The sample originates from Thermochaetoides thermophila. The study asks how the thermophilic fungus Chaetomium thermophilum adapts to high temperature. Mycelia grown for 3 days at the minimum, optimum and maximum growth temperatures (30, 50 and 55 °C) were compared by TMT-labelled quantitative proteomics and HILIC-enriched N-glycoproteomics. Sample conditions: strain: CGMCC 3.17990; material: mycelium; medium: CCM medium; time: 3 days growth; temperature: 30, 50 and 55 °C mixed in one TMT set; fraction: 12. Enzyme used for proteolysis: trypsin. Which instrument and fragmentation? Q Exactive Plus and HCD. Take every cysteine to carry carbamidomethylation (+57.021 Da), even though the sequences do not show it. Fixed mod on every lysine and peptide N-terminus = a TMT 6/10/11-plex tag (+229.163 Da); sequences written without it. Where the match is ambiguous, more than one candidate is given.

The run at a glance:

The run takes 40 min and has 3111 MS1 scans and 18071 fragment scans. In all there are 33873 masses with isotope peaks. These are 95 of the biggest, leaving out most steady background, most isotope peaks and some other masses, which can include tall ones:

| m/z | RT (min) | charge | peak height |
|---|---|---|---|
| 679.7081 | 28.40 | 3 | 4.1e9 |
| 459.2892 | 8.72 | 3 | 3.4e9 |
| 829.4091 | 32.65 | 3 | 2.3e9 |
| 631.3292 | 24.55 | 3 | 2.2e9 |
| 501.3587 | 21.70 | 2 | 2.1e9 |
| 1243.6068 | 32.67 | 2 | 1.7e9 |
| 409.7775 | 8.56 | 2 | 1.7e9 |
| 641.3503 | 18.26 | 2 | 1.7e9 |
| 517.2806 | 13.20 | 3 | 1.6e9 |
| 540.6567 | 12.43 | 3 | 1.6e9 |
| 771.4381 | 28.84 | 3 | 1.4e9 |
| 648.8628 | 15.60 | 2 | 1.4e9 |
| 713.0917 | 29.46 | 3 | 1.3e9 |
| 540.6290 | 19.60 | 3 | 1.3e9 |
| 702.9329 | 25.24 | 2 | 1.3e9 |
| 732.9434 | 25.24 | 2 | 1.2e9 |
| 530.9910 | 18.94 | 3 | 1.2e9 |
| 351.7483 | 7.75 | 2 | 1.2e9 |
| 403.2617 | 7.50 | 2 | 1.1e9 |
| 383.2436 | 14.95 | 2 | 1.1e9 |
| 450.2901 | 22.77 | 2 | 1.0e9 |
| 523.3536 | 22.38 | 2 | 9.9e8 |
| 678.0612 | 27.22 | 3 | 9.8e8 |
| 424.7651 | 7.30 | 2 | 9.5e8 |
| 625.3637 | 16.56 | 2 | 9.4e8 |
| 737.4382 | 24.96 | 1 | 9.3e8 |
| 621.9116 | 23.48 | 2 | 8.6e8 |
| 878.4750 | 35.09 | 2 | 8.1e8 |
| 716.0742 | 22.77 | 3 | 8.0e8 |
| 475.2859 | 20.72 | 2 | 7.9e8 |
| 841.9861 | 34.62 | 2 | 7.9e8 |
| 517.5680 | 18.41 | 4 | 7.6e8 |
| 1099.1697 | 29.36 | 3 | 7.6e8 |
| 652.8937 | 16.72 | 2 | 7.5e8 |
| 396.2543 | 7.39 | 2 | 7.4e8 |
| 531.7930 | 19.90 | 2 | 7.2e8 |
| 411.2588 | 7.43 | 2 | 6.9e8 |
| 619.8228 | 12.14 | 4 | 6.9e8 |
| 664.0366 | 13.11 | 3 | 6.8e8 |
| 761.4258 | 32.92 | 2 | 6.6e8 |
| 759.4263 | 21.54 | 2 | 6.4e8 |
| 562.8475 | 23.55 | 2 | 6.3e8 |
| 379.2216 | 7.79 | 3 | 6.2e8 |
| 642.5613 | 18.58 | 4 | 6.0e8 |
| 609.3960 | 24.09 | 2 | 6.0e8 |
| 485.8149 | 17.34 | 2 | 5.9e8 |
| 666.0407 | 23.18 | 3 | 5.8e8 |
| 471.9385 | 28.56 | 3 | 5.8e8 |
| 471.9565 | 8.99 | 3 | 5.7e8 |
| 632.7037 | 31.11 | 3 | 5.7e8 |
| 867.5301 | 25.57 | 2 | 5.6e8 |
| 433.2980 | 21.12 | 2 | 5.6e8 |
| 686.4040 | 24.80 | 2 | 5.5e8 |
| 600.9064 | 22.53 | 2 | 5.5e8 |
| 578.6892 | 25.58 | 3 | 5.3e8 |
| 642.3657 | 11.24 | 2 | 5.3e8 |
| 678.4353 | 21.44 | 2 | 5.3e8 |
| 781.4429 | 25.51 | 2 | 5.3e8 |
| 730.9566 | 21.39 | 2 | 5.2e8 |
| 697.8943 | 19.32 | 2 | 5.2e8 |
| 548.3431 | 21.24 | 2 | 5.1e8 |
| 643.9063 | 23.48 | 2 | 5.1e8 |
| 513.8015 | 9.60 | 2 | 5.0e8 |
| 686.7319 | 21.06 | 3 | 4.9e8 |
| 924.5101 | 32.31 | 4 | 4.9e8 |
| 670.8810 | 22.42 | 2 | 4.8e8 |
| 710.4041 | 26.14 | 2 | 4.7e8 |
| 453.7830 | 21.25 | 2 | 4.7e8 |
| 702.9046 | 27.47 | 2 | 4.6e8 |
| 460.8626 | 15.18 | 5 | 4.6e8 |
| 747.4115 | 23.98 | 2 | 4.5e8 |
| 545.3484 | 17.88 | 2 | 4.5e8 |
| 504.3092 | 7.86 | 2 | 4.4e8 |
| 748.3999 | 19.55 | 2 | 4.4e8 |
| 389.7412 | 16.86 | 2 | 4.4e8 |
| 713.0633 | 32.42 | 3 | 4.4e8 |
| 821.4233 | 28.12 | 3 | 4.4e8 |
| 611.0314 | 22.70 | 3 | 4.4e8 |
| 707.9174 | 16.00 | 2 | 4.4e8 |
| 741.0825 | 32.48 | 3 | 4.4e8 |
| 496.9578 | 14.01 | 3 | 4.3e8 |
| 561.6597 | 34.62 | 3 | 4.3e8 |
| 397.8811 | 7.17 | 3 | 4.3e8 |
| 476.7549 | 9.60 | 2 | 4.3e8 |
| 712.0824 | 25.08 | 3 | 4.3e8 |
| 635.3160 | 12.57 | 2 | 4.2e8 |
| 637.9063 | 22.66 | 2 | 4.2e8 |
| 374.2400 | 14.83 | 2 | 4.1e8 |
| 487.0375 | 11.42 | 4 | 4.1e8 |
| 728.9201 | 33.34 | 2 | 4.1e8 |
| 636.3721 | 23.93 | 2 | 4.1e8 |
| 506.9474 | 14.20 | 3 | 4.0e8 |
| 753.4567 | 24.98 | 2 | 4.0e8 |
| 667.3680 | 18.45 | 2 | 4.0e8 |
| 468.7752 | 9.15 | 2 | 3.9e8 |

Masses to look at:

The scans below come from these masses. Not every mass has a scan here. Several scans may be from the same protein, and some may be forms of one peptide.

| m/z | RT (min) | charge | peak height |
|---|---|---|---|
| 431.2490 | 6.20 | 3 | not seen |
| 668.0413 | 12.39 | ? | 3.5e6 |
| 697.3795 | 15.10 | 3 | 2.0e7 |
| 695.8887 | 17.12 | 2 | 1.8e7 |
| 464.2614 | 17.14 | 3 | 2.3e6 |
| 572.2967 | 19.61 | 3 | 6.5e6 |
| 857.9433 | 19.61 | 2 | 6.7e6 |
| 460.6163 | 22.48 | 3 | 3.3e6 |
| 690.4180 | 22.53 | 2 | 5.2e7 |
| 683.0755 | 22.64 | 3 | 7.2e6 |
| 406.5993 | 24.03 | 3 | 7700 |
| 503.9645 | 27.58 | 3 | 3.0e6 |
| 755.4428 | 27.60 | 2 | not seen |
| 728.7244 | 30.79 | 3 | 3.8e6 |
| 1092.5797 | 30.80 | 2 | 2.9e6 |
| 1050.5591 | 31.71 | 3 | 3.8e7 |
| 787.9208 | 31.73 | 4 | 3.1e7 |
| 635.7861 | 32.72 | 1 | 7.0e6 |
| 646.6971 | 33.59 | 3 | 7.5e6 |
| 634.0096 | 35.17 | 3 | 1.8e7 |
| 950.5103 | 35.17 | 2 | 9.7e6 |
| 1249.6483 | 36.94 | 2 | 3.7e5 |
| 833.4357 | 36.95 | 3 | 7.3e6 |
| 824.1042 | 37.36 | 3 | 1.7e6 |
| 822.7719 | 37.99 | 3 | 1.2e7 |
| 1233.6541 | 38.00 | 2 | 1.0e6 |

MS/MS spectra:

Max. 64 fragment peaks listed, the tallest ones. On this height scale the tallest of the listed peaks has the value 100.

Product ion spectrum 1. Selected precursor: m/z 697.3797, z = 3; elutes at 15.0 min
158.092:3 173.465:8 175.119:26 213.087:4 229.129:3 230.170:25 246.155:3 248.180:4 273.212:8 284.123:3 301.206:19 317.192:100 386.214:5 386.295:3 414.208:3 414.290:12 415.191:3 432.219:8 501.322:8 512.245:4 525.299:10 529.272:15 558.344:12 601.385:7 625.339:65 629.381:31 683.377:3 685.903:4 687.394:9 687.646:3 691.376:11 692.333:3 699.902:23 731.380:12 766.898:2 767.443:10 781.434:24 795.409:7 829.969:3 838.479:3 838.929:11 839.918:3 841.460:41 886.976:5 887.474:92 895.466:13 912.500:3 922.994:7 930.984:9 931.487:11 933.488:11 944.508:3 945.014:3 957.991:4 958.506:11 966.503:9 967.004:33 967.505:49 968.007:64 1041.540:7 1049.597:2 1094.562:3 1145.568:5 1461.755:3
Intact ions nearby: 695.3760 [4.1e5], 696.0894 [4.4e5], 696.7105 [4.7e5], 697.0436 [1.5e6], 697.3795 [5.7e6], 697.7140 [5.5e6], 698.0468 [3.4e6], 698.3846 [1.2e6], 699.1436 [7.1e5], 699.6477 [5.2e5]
Match: ALSGAPDAEKYPN[Deamidated]AAR [99%]
Peak labels:
y1-NH3 158.092
y1 175.119
PD internal 213.087
y2-NH3 229.129
tag ion 230.170
y2 246.155
a1 273.212
APD internal 284.123
b1 301.206
y3 317.192
a2 386.295
y4-H2O 414.208
b2 414.290
y4-NH3 415.191
y4 432.219
b3 501.322
y5-NH3 512.245
y7^2+ 525.299
y5 529.272
b4 558.344
a5 601.385
y9^2+ 625.339
b5 629.381
parent-H2O^3+ 691.376
y6 692.333
b10^2+ 699.902
y11^2+ 731.380
y12^2+ 766.898
b11^2+ 781.434
y13^2+ 795.409
y14^2+ 838.929
b7 841.460
b13^2+ 887.474
y15^2+ 895.466
b8 912.500
b14^2+ 922.994
PDAEKY internal 933.488
b15^2+ 958.506
b9 1041.540
y7 1049.597
y11 1461.755

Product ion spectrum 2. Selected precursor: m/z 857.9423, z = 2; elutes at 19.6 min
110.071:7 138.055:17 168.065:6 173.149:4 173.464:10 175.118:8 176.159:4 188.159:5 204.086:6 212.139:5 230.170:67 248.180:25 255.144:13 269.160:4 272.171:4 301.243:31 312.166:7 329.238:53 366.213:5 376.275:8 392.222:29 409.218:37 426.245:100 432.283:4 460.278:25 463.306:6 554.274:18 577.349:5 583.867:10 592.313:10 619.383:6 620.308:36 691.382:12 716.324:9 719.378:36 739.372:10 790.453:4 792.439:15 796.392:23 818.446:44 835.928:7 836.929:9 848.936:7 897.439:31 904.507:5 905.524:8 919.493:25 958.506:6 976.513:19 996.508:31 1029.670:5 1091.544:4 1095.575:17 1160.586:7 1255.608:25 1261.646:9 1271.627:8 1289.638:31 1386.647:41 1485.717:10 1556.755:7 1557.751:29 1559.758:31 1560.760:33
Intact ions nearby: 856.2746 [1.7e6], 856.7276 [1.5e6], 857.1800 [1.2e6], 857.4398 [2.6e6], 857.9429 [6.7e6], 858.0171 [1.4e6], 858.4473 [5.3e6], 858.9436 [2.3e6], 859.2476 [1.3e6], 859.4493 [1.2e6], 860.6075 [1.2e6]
Match: VMCVVTGPSEPGPR [99%]
Peak labels:
y1 175.118
tag ion 230.170
y2-NH3 255.144
y2 272.171
a1 301.243
y3-NH3 312.166
b1 329.238
y4-NH3 409.218
y4 426.245
a2 432.283
b2 460.278
a3 592.313
b3 620.308
a4 691.382
b4 719.378
y7 739.372
a5 790.453
y8 796.392
b5 818.446
parent-H2O^2+ 848.936
y9 897.439
b6 919.493
b7-H2O 958.506
b7 976.513
y10 996.508
y11 1095.575
y12 1255.608
a10 1261.646
b10-H2O 1271.627
b10 1289.638
y13 1386.647

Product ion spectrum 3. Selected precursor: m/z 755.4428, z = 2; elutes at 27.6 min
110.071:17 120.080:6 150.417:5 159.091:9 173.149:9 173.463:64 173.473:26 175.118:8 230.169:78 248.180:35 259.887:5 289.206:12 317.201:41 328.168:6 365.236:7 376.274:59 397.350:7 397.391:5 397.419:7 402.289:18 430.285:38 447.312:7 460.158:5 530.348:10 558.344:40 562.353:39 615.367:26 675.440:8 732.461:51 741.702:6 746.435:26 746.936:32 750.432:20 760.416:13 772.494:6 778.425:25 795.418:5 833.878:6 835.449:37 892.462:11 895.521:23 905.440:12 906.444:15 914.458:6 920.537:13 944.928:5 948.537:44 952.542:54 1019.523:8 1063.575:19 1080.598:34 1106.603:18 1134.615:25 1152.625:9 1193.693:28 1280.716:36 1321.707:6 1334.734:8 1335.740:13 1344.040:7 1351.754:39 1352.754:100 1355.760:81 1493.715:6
Match: SLQGYGLWK [99%]
Peak labels:
immonium W 159.091
tag ion 230.169
a1 289.206
b1 317.201
y1 376.274
a2 402.289
b2 430.285
a3 530.348
b3 558.344
y2 562.353
b4 615.367
y3 675.440
y4 732.461
parent-H2O^2+ 746.435
parent-NH3^2+ 746.936
a5 750.432
b5-H2O 760.416
b5 778.425
b6 835.449
y5 895.521
a7 920.537
b7 948.537
y6 952.542
y7-NH3 1063.575
y7 1080.598
b8 1134.615
y8 1193.693

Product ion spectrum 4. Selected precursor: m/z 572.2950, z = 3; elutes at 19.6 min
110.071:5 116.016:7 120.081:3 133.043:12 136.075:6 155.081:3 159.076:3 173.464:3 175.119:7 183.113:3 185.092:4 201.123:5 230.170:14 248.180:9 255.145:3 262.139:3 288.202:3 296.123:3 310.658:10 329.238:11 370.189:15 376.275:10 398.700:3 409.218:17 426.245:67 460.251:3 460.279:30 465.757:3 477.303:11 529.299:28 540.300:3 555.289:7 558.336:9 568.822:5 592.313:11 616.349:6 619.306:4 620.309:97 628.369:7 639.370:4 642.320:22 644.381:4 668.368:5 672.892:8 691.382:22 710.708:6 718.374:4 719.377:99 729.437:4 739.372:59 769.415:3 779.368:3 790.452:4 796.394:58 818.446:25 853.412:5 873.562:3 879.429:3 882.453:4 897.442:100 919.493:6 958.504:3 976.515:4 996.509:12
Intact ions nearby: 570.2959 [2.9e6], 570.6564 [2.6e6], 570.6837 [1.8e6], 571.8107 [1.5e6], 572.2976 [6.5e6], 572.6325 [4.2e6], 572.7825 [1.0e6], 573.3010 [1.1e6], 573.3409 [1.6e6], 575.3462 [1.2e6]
Same neutral mass as scan 2, at another charge and at about the same time. The peaks in common include scan 2's b6, b7, y1, y4, y7, y8, y9 and y10.
Match: VMCVVTGPSEPGPR [99%]
Peak labels:
immonium C(cam) 133.043
GP internal 155.081
TG internal 159.076
y1 175.119
VT-H2O internal 183.113
PS internal 185.092
VT internal 201.123
tag ion 230.170
y2-NH3 255.145
b1 329.238
y7^2+ 370.189
y8^2+ 398.700
y4-NH3 409.218
y4 426.245
b2 460.279
y5 555.289
a3 592.313
y12-H2O^2+ 619.306
b3 620.309
y6 642.320
a4 691.382
b4 719.377
y7 739.372
y8-NH3 779.368
a5 790.452
y8 796.394
b5 818.446
y9-H2O 879.429
y9 897.442
b6 919.493
b7-H2O 958.504
b7 976.515
y10 996.509

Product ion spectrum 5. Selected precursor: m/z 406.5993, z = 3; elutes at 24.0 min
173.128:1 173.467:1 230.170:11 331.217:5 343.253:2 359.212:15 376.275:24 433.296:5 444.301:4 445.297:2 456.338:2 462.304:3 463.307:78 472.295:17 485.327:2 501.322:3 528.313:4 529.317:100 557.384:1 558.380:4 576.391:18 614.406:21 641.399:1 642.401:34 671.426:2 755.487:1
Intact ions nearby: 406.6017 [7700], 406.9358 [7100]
Match: ELGILSK [99%]
Peak labels:
tag ion 230.170
a1 331.217
b1 359.212
y1 376.275
a2 444.301
y2-H2O 445.297
y2 463.307
b2 472.295
a3 501.322
b3 529.317
y3-H2O 558.380
y3 576.391
a4 614.406
b4 642.401
b5 755.487

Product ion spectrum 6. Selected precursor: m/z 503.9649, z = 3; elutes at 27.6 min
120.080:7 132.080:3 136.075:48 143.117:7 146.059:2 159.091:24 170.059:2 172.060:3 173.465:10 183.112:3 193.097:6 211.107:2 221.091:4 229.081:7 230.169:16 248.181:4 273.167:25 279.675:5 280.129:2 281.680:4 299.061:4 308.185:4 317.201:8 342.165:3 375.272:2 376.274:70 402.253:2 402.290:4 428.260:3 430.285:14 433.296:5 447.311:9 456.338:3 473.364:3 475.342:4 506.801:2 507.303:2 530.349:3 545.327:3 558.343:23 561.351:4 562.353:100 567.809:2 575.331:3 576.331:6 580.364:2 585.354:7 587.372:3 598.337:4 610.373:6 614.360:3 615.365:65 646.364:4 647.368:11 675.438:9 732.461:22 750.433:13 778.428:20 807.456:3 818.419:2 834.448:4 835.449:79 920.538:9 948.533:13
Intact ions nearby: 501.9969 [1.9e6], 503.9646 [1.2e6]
Same neutral mass as scan 3, in a different charge state and at about the same time. Shared peaks include scan 3's b4, b5, b6, b7, y1, y2, y3 and y4.
Match: SLQGYGLWK [99%]
Peak labels:
immonium Y 136.075
immonium W 159.091
GY-CO internal 193.097
GY internal 221.091
tag ion 230.169
y2-NH3^2+ 273.167
y2^2+ 281.680
b1 317.201
y1 376.274
a2 402.290
b2 430.285
a3 530.349
y2-NH3 545.327
b3 558.343
y2 562.353
a4 587.372
b4-NH3 598.337
b4 615.365
y3 675.438
y4 732.461
a5 750.433
b5 778.428
a6 807.456
b6-NH3 818.419
b6 835.449
a7 920.538
b7 948.533

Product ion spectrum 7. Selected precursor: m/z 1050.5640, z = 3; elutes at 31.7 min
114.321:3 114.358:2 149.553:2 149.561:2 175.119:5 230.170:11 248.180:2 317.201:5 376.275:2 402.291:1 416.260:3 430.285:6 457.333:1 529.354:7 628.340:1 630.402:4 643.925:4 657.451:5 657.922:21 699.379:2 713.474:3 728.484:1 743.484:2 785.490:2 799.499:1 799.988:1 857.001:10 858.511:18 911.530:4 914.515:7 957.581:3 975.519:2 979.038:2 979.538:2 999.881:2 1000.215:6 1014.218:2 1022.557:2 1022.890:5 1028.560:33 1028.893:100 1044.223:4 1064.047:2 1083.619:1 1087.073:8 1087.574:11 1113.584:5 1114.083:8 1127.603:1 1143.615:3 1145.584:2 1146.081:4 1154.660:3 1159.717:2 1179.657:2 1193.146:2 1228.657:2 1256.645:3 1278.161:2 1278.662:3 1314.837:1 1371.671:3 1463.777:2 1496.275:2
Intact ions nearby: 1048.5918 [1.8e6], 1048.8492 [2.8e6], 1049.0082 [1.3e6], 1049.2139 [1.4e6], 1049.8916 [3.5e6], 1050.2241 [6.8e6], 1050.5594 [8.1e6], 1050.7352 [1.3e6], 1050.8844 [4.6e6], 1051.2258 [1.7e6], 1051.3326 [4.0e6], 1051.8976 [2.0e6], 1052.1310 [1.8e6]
Match: SLVTLDVKPWDDETDLVAM[Oxidation]EAAVR at M+2 [99%]
Peak labels:
y1 175.119
tag ion 230.170
b1 317.201
a2 402.291
y4 416.260
b2 430.285
b3 529.354
y6-CH4SO 628.340
b4 630.402
b8^2+ 657.922
y7-CH4SO 699.379
b5 743.484
b11^2+ 857.001
b6 858.511
y9-CH4SO 911.530
b12^2+ 914.515
b7 957.581
y9 975.519
b13^2+ 979.038
b13^2+ 13C 979.538
parent-CH4SO^3+ 1028.560
parent-CH4SO^3+ 13C 1028.893
parent-NH3^3+ 1044.223
b15^2+ 1087.073
b15^2+ 13C 1087.574
y18-CH4SO^2+ 1113.584
y18-CH4SO^2+ 13C 1114.083
y11-CH4SO 1127.603
b16^2+ 1143.615
y18^2+ 1145.584
y18^2+ 13C 1146.081
b17^2+ 1193.146
b18^2+ 1228.657
y12-CH4SO 1256.645
b8 1314.837
y13-CH4SO 1371.671

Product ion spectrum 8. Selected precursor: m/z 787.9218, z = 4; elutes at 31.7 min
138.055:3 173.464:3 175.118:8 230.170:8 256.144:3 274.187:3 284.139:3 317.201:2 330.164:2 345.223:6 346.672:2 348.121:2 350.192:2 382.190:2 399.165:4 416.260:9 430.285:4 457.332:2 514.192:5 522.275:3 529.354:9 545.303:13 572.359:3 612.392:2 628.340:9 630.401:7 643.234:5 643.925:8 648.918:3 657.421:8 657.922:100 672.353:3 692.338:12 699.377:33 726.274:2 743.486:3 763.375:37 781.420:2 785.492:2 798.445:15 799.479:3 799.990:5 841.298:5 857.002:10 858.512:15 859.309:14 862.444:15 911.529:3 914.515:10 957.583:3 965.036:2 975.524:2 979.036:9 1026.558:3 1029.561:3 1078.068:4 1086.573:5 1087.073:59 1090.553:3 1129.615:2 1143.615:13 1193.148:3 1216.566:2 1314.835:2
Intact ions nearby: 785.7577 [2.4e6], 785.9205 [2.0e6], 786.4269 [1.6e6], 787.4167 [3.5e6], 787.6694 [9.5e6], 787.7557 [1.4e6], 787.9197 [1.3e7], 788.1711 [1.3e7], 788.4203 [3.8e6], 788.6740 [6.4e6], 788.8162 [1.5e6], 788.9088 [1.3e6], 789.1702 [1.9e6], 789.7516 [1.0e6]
Match: SLVTLDVKPWDDETDLVAM[Oxidation]EAAVR at M+1 [99%]
Peak labels:
y1 175.118
tag ion 230.170
PW-CO internal 256.144
y2 274.187
PW internal 284.139
b1 317.201
TLD internal 330.164
y3 345.223
y6^2+ 346.672
AM[Oxidation]E internal 348.121
y7-CH4SO^2+ 350.192
y7^2+ 382.190
PWD internal 399.165
y4 416.260
b2 430.285
VK internal 457.332
PWDD internal 514.192
b3 529.354
y5 545.303
DVK internal 572.359
b4-H2O 612.392
y6-CH4SO 628.340
b4 630.401
PWDDE internal 643.234
b8-H2O^2+ 648.918
b8^2+ 657.922
y6 692.338
y7-CH4SO 699.377
b5 743.486
y7 763.375
y8-CH4SO 798.445
b11^2+ 857.002
b6 858.512
y8 862.444
y9-CH4SO 911.529
b12^2+ 914.515
b7 957.583
y9 975.524
b13^2+ 979.036
y10-CH4SO 1026.558
b14^2+ 1029.561
b15-H2O^2+ 1078.068
b15^2+ 1087.073
y10 1090.553
b16^2+ 1143.615
b17^2+ 1193.148
b8 1314.835

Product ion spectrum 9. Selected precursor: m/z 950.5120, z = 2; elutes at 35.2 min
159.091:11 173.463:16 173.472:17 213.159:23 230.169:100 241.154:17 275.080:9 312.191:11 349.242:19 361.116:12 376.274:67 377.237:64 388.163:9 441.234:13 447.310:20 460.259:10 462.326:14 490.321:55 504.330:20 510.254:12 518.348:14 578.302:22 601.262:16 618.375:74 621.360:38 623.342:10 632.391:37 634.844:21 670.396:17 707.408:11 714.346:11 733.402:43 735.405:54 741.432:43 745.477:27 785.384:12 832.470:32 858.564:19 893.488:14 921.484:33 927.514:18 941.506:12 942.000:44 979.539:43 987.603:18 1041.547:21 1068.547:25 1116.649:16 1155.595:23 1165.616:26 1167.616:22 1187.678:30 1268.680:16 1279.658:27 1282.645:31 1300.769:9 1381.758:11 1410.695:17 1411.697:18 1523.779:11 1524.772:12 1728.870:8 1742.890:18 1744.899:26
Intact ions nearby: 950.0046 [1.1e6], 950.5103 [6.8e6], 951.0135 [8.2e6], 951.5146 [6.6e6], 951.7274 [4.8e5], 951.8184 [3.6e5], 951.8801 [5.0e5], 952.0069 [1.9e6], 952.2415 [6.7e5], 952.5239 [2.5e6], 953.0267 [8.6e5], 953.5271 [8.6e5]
Match: FLMNWFVDNQK [99%]
Peak labels:
immonium W 159.091
tag ion 230.169
a1 349.242
y1 376.274
b1 377.237
a2 462.326
b2 490.321
y2 504.330
y3 618.375
b3 621.360
a4 707.408
y4 733.402
b4 735.405
y5 832.470
a5 893.488
b5 921.484
parent-H2O^2+ 941.506
parent-NH3^2+ 942.000
y6 979.539
b6 1068.547
y7 1165.616
b7 1167.616
y8 1279.658
b8 1282.645
y9 1410.695
y9 13C 1411.697
y10 1523.779
y10 13C 1524.772

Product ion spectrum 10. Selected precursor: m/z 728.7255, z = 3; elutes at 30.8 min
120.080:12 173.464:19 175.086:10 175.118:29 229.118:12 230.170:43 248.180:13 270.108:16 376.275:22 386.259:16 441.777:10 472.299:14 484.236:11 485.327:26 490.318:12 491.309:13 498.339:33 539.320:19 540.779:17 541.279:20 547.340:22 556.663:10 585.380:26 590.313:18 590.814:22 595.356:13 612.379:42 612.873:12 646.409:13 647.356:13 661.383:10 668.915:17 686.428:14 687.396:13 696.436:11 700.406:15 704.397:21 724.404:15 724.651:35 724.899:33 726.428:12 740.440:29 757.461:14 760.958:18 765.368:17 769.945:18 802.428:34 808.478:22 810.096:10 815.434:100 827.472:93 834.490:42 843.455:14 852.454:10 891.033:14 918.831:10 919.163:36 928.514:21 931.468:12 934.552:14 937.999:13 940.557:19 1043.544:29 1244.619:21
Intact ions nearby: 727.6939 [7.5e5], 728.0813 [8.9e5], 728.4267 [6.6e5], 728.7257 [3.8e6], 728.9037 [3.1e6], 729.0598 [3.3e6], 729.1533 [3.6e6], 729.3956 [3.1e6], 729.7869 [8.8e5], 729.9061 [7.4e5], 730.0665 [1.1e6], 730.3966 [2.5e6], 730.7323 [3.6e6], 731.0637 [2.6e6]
Match: IELN[Deamidated]DIDSNLSQNPLIR [99%]
Peak labels:
y1 175.118
tag ion 230.170
b2 472.299
y4 498.339
b3 585.380
y5-NH3 595.356
y5 612.379
b4 700.406
y6 740.440
b5 815.434
y7 827.472
b6 928.514
y8 940.557
b7 1043.544
b9 1244.619

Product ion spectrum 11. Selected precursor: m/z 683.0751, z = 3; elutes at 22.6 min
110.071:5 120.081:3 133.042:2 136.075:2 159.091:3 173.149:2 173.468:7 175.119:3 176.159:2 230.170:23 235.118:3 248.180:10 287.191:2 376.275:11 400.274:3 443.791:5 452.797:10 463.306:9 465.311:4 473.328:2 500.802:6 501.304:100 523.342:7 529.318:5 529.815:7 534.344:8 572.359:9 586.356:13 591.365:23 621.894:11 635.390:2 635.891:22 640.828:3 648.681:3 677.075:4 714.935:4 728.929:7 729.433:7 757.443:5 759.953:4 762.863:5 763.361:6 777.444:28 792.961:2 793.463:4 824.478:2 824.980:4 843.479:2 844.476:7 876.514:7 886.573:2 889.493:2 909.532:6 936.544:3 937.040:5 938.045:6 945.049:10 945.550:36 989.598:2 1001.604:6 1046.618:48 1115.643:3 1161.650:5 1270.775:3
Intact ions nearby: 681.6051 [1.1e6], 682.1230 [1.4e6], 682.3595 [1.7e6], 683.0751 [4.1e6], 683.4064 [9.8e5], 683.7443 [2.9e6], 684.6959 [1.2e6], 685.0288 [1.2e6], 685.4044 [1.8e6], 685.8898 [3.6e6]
Match: GIEKDGLVWGASK [99%]
Peak labels:
immonium W 159.091
tag ion 230.170
b1 287.191
y1 376.275
b2 400.274
b4^2+ 443.791
y2 463.306
b5^2+ 501.304
b3 529.318
b6^2+ 529.815
y3 534.344
b7^2+ 586.356
y4 591.365
b8^2+ 635.891
parent-H2O^3+ 677.075
b9^2+ 728.929
b9^2+ 13C 729.433
b10^2+ 757.443
y10^2+ 759.953
y5 777.444
b11^2+ 792.961
b11^2+ 13C 793.463
y11^2+ 824.478
y11^2+ 13C 824.980
y6 876.514
b4 886.573
y7 989.598
b5 1001.604
y8 1046.618
y9 1161.650
b8 1270.775

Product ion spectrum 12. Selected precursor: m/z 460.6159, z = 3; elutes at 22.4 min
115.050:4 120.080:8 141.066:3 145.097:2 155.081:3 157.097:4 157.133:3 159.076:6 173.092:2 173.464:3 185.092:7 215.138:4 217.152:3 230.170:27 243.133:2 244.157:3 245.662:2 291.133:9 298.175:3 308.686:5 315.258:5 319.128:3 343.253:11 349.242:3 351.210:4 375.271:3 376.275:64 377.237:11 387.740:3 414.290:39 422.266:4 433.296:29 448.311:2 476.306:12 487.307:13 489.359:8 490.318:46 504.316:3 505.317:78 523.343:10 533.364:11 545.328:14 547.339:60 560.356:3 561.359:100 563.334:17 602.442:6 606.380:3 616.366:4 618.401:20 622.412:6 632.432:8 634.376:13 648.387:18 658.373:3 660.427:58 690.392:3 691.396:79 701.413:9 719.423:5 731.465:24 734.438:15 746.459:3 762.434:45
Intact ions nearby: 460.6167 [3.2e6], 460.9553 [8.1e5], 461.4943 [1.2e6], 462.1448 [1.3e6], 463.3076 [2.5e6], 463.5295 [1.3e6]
Match: FVSAGALEK [99%]
Peak labels:
immonium F 120.080
tag ion 230.170
y2-H2O^2+ 244.157
a1 349.242
y1 376.275
b1 377.237
a2 448.311
b2 476.306
y2-H2O 487.307
y2 505.317
b3-H2O 545.328
b3 563.334
a4 606.380
b4-H2O 616.366
y3 618.401
b4 634.376
b5 691.396
a6 734.438
y5 746.459
b6 762.434

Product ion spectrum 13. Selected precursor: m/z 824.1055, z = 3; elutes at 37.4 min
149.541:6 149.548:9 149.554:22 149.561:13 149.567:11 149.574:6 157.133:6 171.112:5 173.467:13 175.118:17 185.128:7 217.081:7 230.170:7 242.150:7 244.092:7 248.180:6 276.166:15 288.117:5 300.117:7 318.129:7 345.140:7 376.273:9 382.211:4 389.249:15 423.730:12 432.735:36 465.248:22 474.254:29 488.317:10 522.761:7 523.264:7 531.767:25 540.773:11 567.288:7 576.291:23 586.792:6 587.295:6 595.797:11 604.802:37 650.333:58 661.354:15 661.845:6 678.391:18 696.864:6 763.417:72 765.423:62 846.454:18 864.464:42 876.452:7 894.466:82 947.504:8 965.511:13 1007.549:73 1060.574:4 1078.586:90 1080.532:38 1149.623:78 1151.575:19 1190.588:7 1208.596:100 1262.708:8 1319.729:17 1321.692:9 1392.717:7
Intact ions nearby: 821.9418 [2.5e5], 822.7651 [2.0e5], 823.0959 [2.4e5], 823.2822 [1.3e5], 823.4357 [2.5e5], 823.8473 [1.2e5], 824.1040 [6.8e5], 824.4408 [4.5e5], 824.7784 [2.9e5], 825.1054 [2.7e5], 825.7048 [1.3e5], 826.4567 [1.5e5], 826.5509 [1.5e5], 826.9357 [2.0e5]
Match: GFTDLTTDAGLAALESW[Trp->Kynurenin]VLTR [90%]
Peak labels:
LA-CO internal 157.133
GL internal 171.112
y1 175.118
LA internal 185.128
TD internal 217.081
tag ion 230.170
AGL internal 242.150
DAG internal 244.092
y2 276.166
TDA internal 288.117
TTD-H2O internal 300.117
TTD internal 318.129
TDAG internal 345.140
y3 389.249
y4 488.317
b4 650.333
y5 678.391
b5 763.417
y6 765.423
b6-H2O 846.454
b6 864.464
y7-H2O 876.452
y7 894.466
b7-H2O 947.504
b7 965.511
y8 1007.549
y9-H2O 1060.574
y9 1078.586
b8 1080.532
y10 1149.623
b9 1151.575
b10-H2O 1190.588
b10 1208.596
y11 1262.708
y12 1319.729
b12 1392.717

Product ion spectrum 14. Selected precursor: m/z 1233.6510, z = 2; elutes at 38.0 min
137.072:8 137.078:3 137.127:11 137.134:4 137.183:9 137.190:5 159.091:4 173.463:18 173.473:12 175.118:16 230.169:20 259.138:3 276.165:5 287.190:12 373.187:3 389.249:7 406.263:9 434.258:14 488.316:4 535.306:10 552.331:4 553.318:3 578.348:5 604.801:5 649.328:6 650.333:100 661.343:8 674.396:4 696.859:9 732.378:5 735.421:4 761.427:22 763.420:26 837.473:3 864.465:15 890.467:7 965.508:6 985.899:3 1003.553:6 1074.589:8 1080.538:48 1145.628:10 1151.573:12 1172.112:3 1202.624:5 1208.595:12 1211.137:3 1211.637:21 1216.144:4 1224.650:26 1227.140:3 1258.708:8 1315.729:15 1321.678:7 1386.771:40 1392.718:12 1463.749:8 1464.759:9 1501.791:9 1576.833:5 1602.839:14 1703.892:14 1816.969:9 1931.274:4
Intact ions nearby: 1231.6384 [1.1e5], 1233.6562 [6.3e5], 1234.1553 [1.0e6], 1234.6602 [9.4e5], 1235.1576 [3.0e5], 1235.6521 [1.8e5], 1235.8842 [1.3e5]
Against scan 13, the neutral mass is about 4.01 Da lighter. Recurring here: scan 13's b8, b9, b10, b12, y1, y2, y3 and y4. Shifted by that mass: scan 13's y5 to 674.396, y6 to 761.427, y7 to 890.467, y8 to 1003.553, y9 to 1074.589.
Match: GFTDLTTDAGLAALESWVLTR [99%]
Peak labels:
immonium W 159.091
y1 175.118
tag ion 230.169
y2-NH3 259.138
y2 276.165
b1 287.190
SWV internal 373.187
y3 389.249
a2 406.263
b2 434.258
y4 488.316
b3 535.306
b4 650.333
y5 674.396
a5 735.421
y6 761.427
b5 763.420
b6 864.465
y7 890.467
b7 965.508
y8 1003.553
y9 1074.589
b8 1080.538
y10 1145.628
b9 1151.573
b10 1208.595
parent-H2O^2+ 1224.650
y11 1258.708
y12 1315.729
b11 1321.678
y13 1386.771
b12 1392.718
b13 1463.749
b13 13C 1464.759
y14 1501.791
b14 1576.833
y15 1602.839
y16 1703.892
y17 1816.969

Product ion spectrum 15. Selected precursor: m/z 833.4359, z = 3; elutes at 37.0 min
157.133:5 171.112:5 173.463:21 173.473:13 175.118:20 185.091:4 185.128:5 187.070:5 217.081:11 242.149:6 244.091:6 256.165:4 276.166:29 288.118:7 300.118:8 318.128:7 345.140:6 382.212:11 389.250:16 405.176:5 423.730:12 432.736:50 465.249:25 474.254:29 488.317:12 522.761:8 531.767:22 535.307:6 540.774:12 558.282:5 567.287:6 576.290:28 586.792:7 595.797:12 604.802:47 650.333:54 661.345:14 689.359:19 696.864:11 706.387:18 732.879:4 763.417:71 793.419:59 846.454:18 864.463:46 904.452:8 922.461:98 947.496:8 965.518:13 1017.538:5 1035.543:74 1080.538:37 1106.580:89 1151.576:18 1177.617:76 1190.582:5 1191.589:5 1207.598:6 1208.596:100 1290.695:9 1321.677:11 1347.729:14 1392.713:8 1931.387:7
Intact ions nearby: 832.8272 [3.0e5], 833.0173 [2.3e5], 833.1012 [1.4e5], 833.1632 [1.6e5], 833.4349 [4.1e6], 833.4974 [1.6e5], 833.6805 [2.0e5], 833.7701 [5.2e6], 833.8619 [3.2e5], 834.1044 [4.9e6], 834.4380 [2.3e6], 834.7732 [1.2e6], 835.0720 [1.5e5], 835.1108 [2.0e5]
Compared with scan 14, the neutral mass is about 32.00 Da heavier. The peaks in common include that scan's b9, b10, b11, b12, y1, y2, y3 and y4. Moved by the same mass: that scan's y5 to 706.387, y6 to 793.419, y7 to 922.461, y8 to 1035.543, y9 to 1106.580.
Match: GFTDLTTDAGLAALESW[Dioxidation]VLTR [90%]
Peak labels:
LA-CO internal 157.133
GL internal 171.112
y1 175.118
LA internal 185.128
DA internal 187.070
TD internal 217.081
AGL internal 242.149
DAG internal 244.091
LAA internal 256.165
y2 276.166
TDA internal 288.118
TTD-H2O internal 300.118
TTD internal 318.128
TDAG internal 345.140
y3 389.250
SW[Dioxidation]V internal 405.176
y4 488.317
b3 535.307
b4 650.333
y5-NH3 689.359
y5 706.387
b5 763.417
y6 793.419
b6-H2O 846.454
b6 864.463
y7-H2O 904.452
y7 922.461
b7-H2O 947.496
b7 965.518
y8-H2O 1017.538
y8 1035.543
b8 1080.538
y9 1106.580
b9 1151.576
y10 1177.617
b10-H2O 1190.582
b10-H2O 13C 1191.589
b10 1208.596
y11 1290.695
b11 1321.677
y12 1347.729
b12 1392.713

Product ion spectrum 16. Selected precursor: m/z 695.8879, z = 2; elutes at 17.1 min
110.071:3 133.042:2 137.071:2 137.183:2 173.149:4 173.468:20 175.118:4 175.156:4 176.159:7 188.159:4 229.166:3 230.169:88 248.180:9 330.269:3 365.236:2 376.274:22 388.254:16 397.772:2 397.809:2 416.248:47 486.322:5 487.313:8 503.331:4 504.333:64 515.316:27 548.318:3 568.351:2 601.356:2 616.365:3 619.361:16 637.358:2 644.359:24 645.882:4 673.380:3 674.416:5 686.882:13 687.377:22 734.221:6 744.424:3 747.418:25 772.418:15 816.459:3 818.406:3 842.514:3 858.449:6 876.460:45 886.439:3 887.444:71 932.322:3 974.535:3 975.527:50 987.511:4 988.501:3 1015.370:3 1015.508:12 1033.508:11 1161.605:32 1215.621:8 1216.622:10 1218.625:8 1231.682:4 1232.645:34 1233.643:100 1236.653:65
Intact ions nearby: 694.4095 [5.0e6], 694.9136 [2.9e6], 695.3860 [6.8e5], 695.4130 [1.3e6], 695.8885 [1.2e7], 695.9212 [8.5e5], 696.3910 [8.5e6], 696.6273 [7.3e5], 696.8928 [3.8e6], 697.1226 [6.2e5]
Match: WVEQDQK [99%]
Peak labels:
tag ion 230.169
y1 376.274
a1 388.254
b1 416.248
y2-H2O 486.322
y2 504.333
b2 515.316
a3 616.365
y3 619.361
b3 644.359
parent-H2O^2+ 686.882
parent-NH3^2+ 687.377
a4 744.424
y4 747.418
b4 772.418
y5-H2O 858.449
y5 876.460
b5 887.444
y6 975.527
a6 987.511
b6 1015.508

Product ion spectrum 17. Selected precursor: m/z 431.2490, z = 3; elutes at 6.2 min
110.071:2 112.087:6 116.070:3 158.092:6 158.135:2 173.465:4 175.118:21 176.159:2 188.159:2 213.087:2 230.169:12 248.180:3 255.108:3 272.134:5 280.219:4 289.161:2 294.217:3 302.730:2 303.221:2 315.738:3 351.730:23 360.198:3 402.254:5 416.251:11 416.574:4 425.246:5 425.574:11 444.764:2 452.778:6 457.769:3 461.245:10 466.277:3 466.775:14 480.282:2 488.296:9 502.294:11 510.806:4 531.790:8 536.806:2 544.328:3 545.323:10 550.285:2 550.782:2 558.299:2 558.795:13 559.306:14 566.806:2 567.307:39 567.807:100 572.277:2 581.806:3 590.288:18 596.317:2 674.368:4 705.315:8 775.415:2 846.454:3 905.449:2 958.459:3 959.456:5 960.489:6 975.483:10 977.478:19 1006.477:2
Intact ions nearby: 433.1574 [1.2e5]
Match: KDETANR [99%]
Peak labels:
immonium R-NH3 112.087
y1-NH3 158.092
y1 175.118
tag ion 230.169
y2-NH3 272.134
y2 289.161
b1^2+ 294.217
b2^2+ 351.730
y3 360.198
b3^2+ 416.251
parent-H2O^3+ 425.246
parent-NH3^3+ 425.574
b4-H2O^2+ 457.769
y4 461.245
b4^2+ 466.775
b5^2+ 502.294
y5-H2O 572.277
y5 590.288
y6 705.315

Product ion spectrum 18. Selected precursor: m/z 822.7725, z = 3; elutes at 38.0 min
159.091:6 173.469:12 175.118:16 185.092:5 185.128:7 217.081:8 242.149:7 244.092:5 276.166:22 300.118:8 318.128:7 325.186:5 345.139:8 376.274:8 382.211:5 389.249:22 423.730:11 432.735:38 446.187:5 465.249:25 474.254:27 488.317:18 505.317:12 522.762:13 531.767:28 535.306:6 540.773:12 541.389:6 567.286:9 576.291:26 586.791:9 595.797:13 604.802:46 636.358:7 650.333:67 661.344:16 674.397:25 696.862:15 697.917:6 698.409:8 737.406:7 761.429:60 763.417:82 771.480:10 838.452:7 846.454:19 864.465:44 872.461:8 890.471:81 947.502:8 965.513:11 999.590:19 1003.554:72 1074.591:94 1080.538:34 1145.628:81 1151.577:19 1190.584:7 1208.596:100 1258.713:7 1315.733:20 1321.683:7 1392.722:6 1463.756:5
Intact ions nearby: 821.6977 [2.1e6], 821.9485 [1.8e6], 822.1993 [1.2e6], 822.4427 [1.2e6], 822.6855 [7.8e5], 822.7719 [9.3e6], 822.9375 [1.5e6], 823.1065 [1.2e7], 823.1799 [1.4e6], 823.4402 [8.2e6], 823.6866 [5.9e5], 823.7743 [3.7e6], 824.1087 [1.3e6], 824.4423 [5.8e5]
The same neutral mass as scan 14, in a different charge state and at about the same time. Recurring here: that scan's y5, y6, y7, y8, y9, y10, y11 and y12.
Match: GFTDLTTDAGLAALESWVLTR [99%]
Peak labels:
immonium W 159.091
y1 175.118
LA internal 185.128
TD internal 217.081
AGL internal 242.149
DAG internal 244.092
y2 276.166
TTD-H2O internal 300.118
TTD internal 318.128
TDAG internal 345.139
y3 389.249
y4 488.317
b3 535.306
b4 650.333
y5 674.397
y6 761.429
b5 763.417
b6-H2O 846.454
b6 864.465
y7-H2O 872.461
y7 890.471
b7-H2O 947.502
b7 965.513
y8 1003.554
y9 1074.591
b8 1080.538
y10 1145.628
b9 1151.577
b10-H2O 1190.584
b10 1208.596
y11 1258.713
y12 1315.733
b11 1321.683
b12 1392.722
b13 1463.756

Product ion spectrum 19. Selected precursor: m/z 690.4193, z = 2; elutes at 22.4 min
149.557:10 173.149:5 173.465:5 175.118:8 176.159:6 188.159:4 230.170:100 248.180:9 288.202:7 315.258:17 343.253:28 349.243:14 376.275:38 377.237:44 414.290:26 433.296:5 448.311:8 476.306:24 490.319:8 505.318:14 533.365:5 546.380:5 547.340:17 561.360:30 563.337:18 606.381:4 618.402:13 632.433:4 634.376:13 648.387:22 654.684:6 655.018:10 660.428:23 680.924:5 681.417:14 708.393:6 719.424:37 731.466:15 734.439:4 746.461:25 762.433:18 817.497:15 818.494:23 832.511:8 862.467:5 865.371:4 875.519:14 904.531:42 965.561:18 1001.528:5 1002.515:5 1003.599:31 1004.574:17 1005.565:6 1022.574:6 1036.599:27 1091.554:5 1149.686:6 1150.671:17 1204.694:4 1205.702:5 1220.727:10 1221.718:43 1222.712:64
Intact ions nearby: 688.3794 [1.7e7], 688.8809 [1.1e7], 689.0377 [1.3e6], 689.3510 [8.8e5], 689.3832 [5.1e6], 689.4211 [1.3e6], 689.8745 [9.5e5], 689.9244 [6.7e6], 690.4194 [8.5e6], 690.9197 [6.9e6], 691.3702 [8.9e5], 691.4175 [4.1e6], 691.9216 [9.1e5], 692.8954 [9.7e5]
Same neutral mass as scan 12, at another charge and at about the same time. Shared peaks include scan 12's b2, b3, b4, b6, y1, y2, y3 and y5.
Match: FVSAGALEK [99%]
Peak labels:
tag ion 230.170
a1 349.243
y1 376.275
b1 377.237
a2 448.311
b2 476.306
y2 505.318
b3 563.337
a4 606.381
y3 618.402
b4 634.376
parent-H2O^2+ 681.417
a6 734.439
y5 746.461
b6 762.433
y6 817.497
b7 875.519
y7 904.531
y8 1003.599

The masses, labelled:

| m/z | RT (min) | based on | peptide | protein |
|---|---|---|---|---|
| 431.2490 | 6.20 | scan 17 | KDETANR | Methyltransferase-like protein (G0S816) |
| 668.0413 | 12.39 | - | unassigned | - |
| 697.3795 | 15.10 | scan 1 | ALSGAPDAEKYPN[Deamidated]AAR | Elongation factor 1-beta (G0SAU1) |
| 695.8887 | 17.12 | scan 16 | WVEQDQK | Alpha-aminoadipate reductase (G0SC05) |
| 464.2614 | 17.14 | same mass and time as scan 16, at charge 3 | WVEQDQK | Alpha-aminoadipate reductase (G0SC05) |
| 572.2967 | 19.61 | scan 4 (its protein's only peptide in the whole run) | VMCVVTGPSEPGPR | Uncharacterized protein (G0SC21) (rests on one peptide) |
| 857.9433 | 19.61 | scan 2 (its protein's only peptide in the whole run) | VMCVVTGPSEPGPR | Uncharacterized protein (G0SC21) (rests on one peptide) |
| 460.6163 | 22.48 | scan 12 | FVSAGALEK | Alpha-aminoadipate reductase (G0SC05) |
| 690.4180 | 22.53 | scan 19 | FVSAGALEK | Alpha-aminoadipate reductase (G0SC05) |
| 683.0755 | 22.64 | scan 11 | GIEKDGLVWGASK | Elongation factor 1-beta (G0SAU1) |
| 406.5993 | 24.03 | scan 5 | ELGILSK | Methyltransferase-like protein (G0S816) |
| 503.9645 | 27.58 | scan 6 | SLQGYGLWK | Alpha-aminoadipate reductase (G0SC05) |
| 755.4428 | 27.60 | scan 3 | SLQGYGLWK | Alpha-aminoadipate reductase (G0SC05) |
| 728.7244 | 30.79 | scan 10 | IELN[Deamidated]DIDSNLSQNPLIR | Alpha-aminoadipate reductase (G0SC05) |
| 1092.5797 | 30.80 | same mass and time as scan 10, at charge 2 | IELN[Deamidated]DIDSNLSQNPLIR | Alpha-aminoadipate reductase (G0SC05) |
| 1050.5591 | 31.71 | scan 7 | SLVTLDVKPWDDETDLVAM[Oxidation]EAAVR at M+2 | Elongation factor 1-beta (G0SAU1) |
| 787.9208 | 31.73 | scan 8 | SLVTLDVKPWDDETDLVAM[Oxidation]EAAVR at M+1 | Elongation factor 1-beta (G0SAU1) |
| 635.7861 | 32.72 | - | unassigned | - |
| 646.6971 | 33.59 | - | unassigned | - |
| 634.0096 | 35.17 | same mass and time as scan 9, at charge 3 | FLMNWFVDNQK | Alpha-aminoadipate reductase (G0SC05) |
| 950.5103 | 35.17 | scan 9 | FLMNWFVDNQK | Alpha-aminoadipate reductase (G0SC05) |
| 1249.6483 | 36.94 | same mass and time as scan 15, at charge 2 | GFTDLTTDAGLAALESW[Dioxidation]VLTR | Elongation factor 1-beta (G0SAU1) |
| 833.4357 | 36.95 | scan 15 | GFTDLTTDAGLAALESW[Dioxidation]VLTR | Elongation factor 1-beta (G0SAU1) |
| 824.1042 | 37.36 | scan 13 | GFTDLTTDAGLAALESW[Trp->Kynurenin]VLTR | Elongation factor 1-beta (G0SAU1) |
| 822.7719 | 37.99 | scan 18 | GFTDLTTDAGLAALESWVLTR | Elongation factor 1-beta (G0SAU1) |
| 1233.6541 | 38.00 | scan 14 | GFTDLTTDAGLAALESWVLTR | Elongation factor 1-beta (G0SAU1) |

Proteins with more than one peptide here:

- Scans 1, 7, 8, 11, 13, 14, 15 and 18: 4 peptides of Elongation factor 1-beta (CTHT_0047780, G0SAU1, Chaetomium thermophilum). These scans cover residues 2-22, 40-55 and 141-177 of its 226 residues.
- Scans 3, 6, 9, 10, 12, 16 and 19: 5 peptides of Alpha-aminoadipate reductase (CTHT_0055440, G0SC05, Chaetomium thermophilum). These scans cover residues 427-444, 494-510, 802-810 and 1061-1069 of its 1176 residues.
- Scans 5 and 17: 2 peptides of Methyltransferase-like protein (CTHT_0029030, G0S816, Chaetomium thermophilum). These scans cover residues 29-35 and 290-296 of its 355 residues.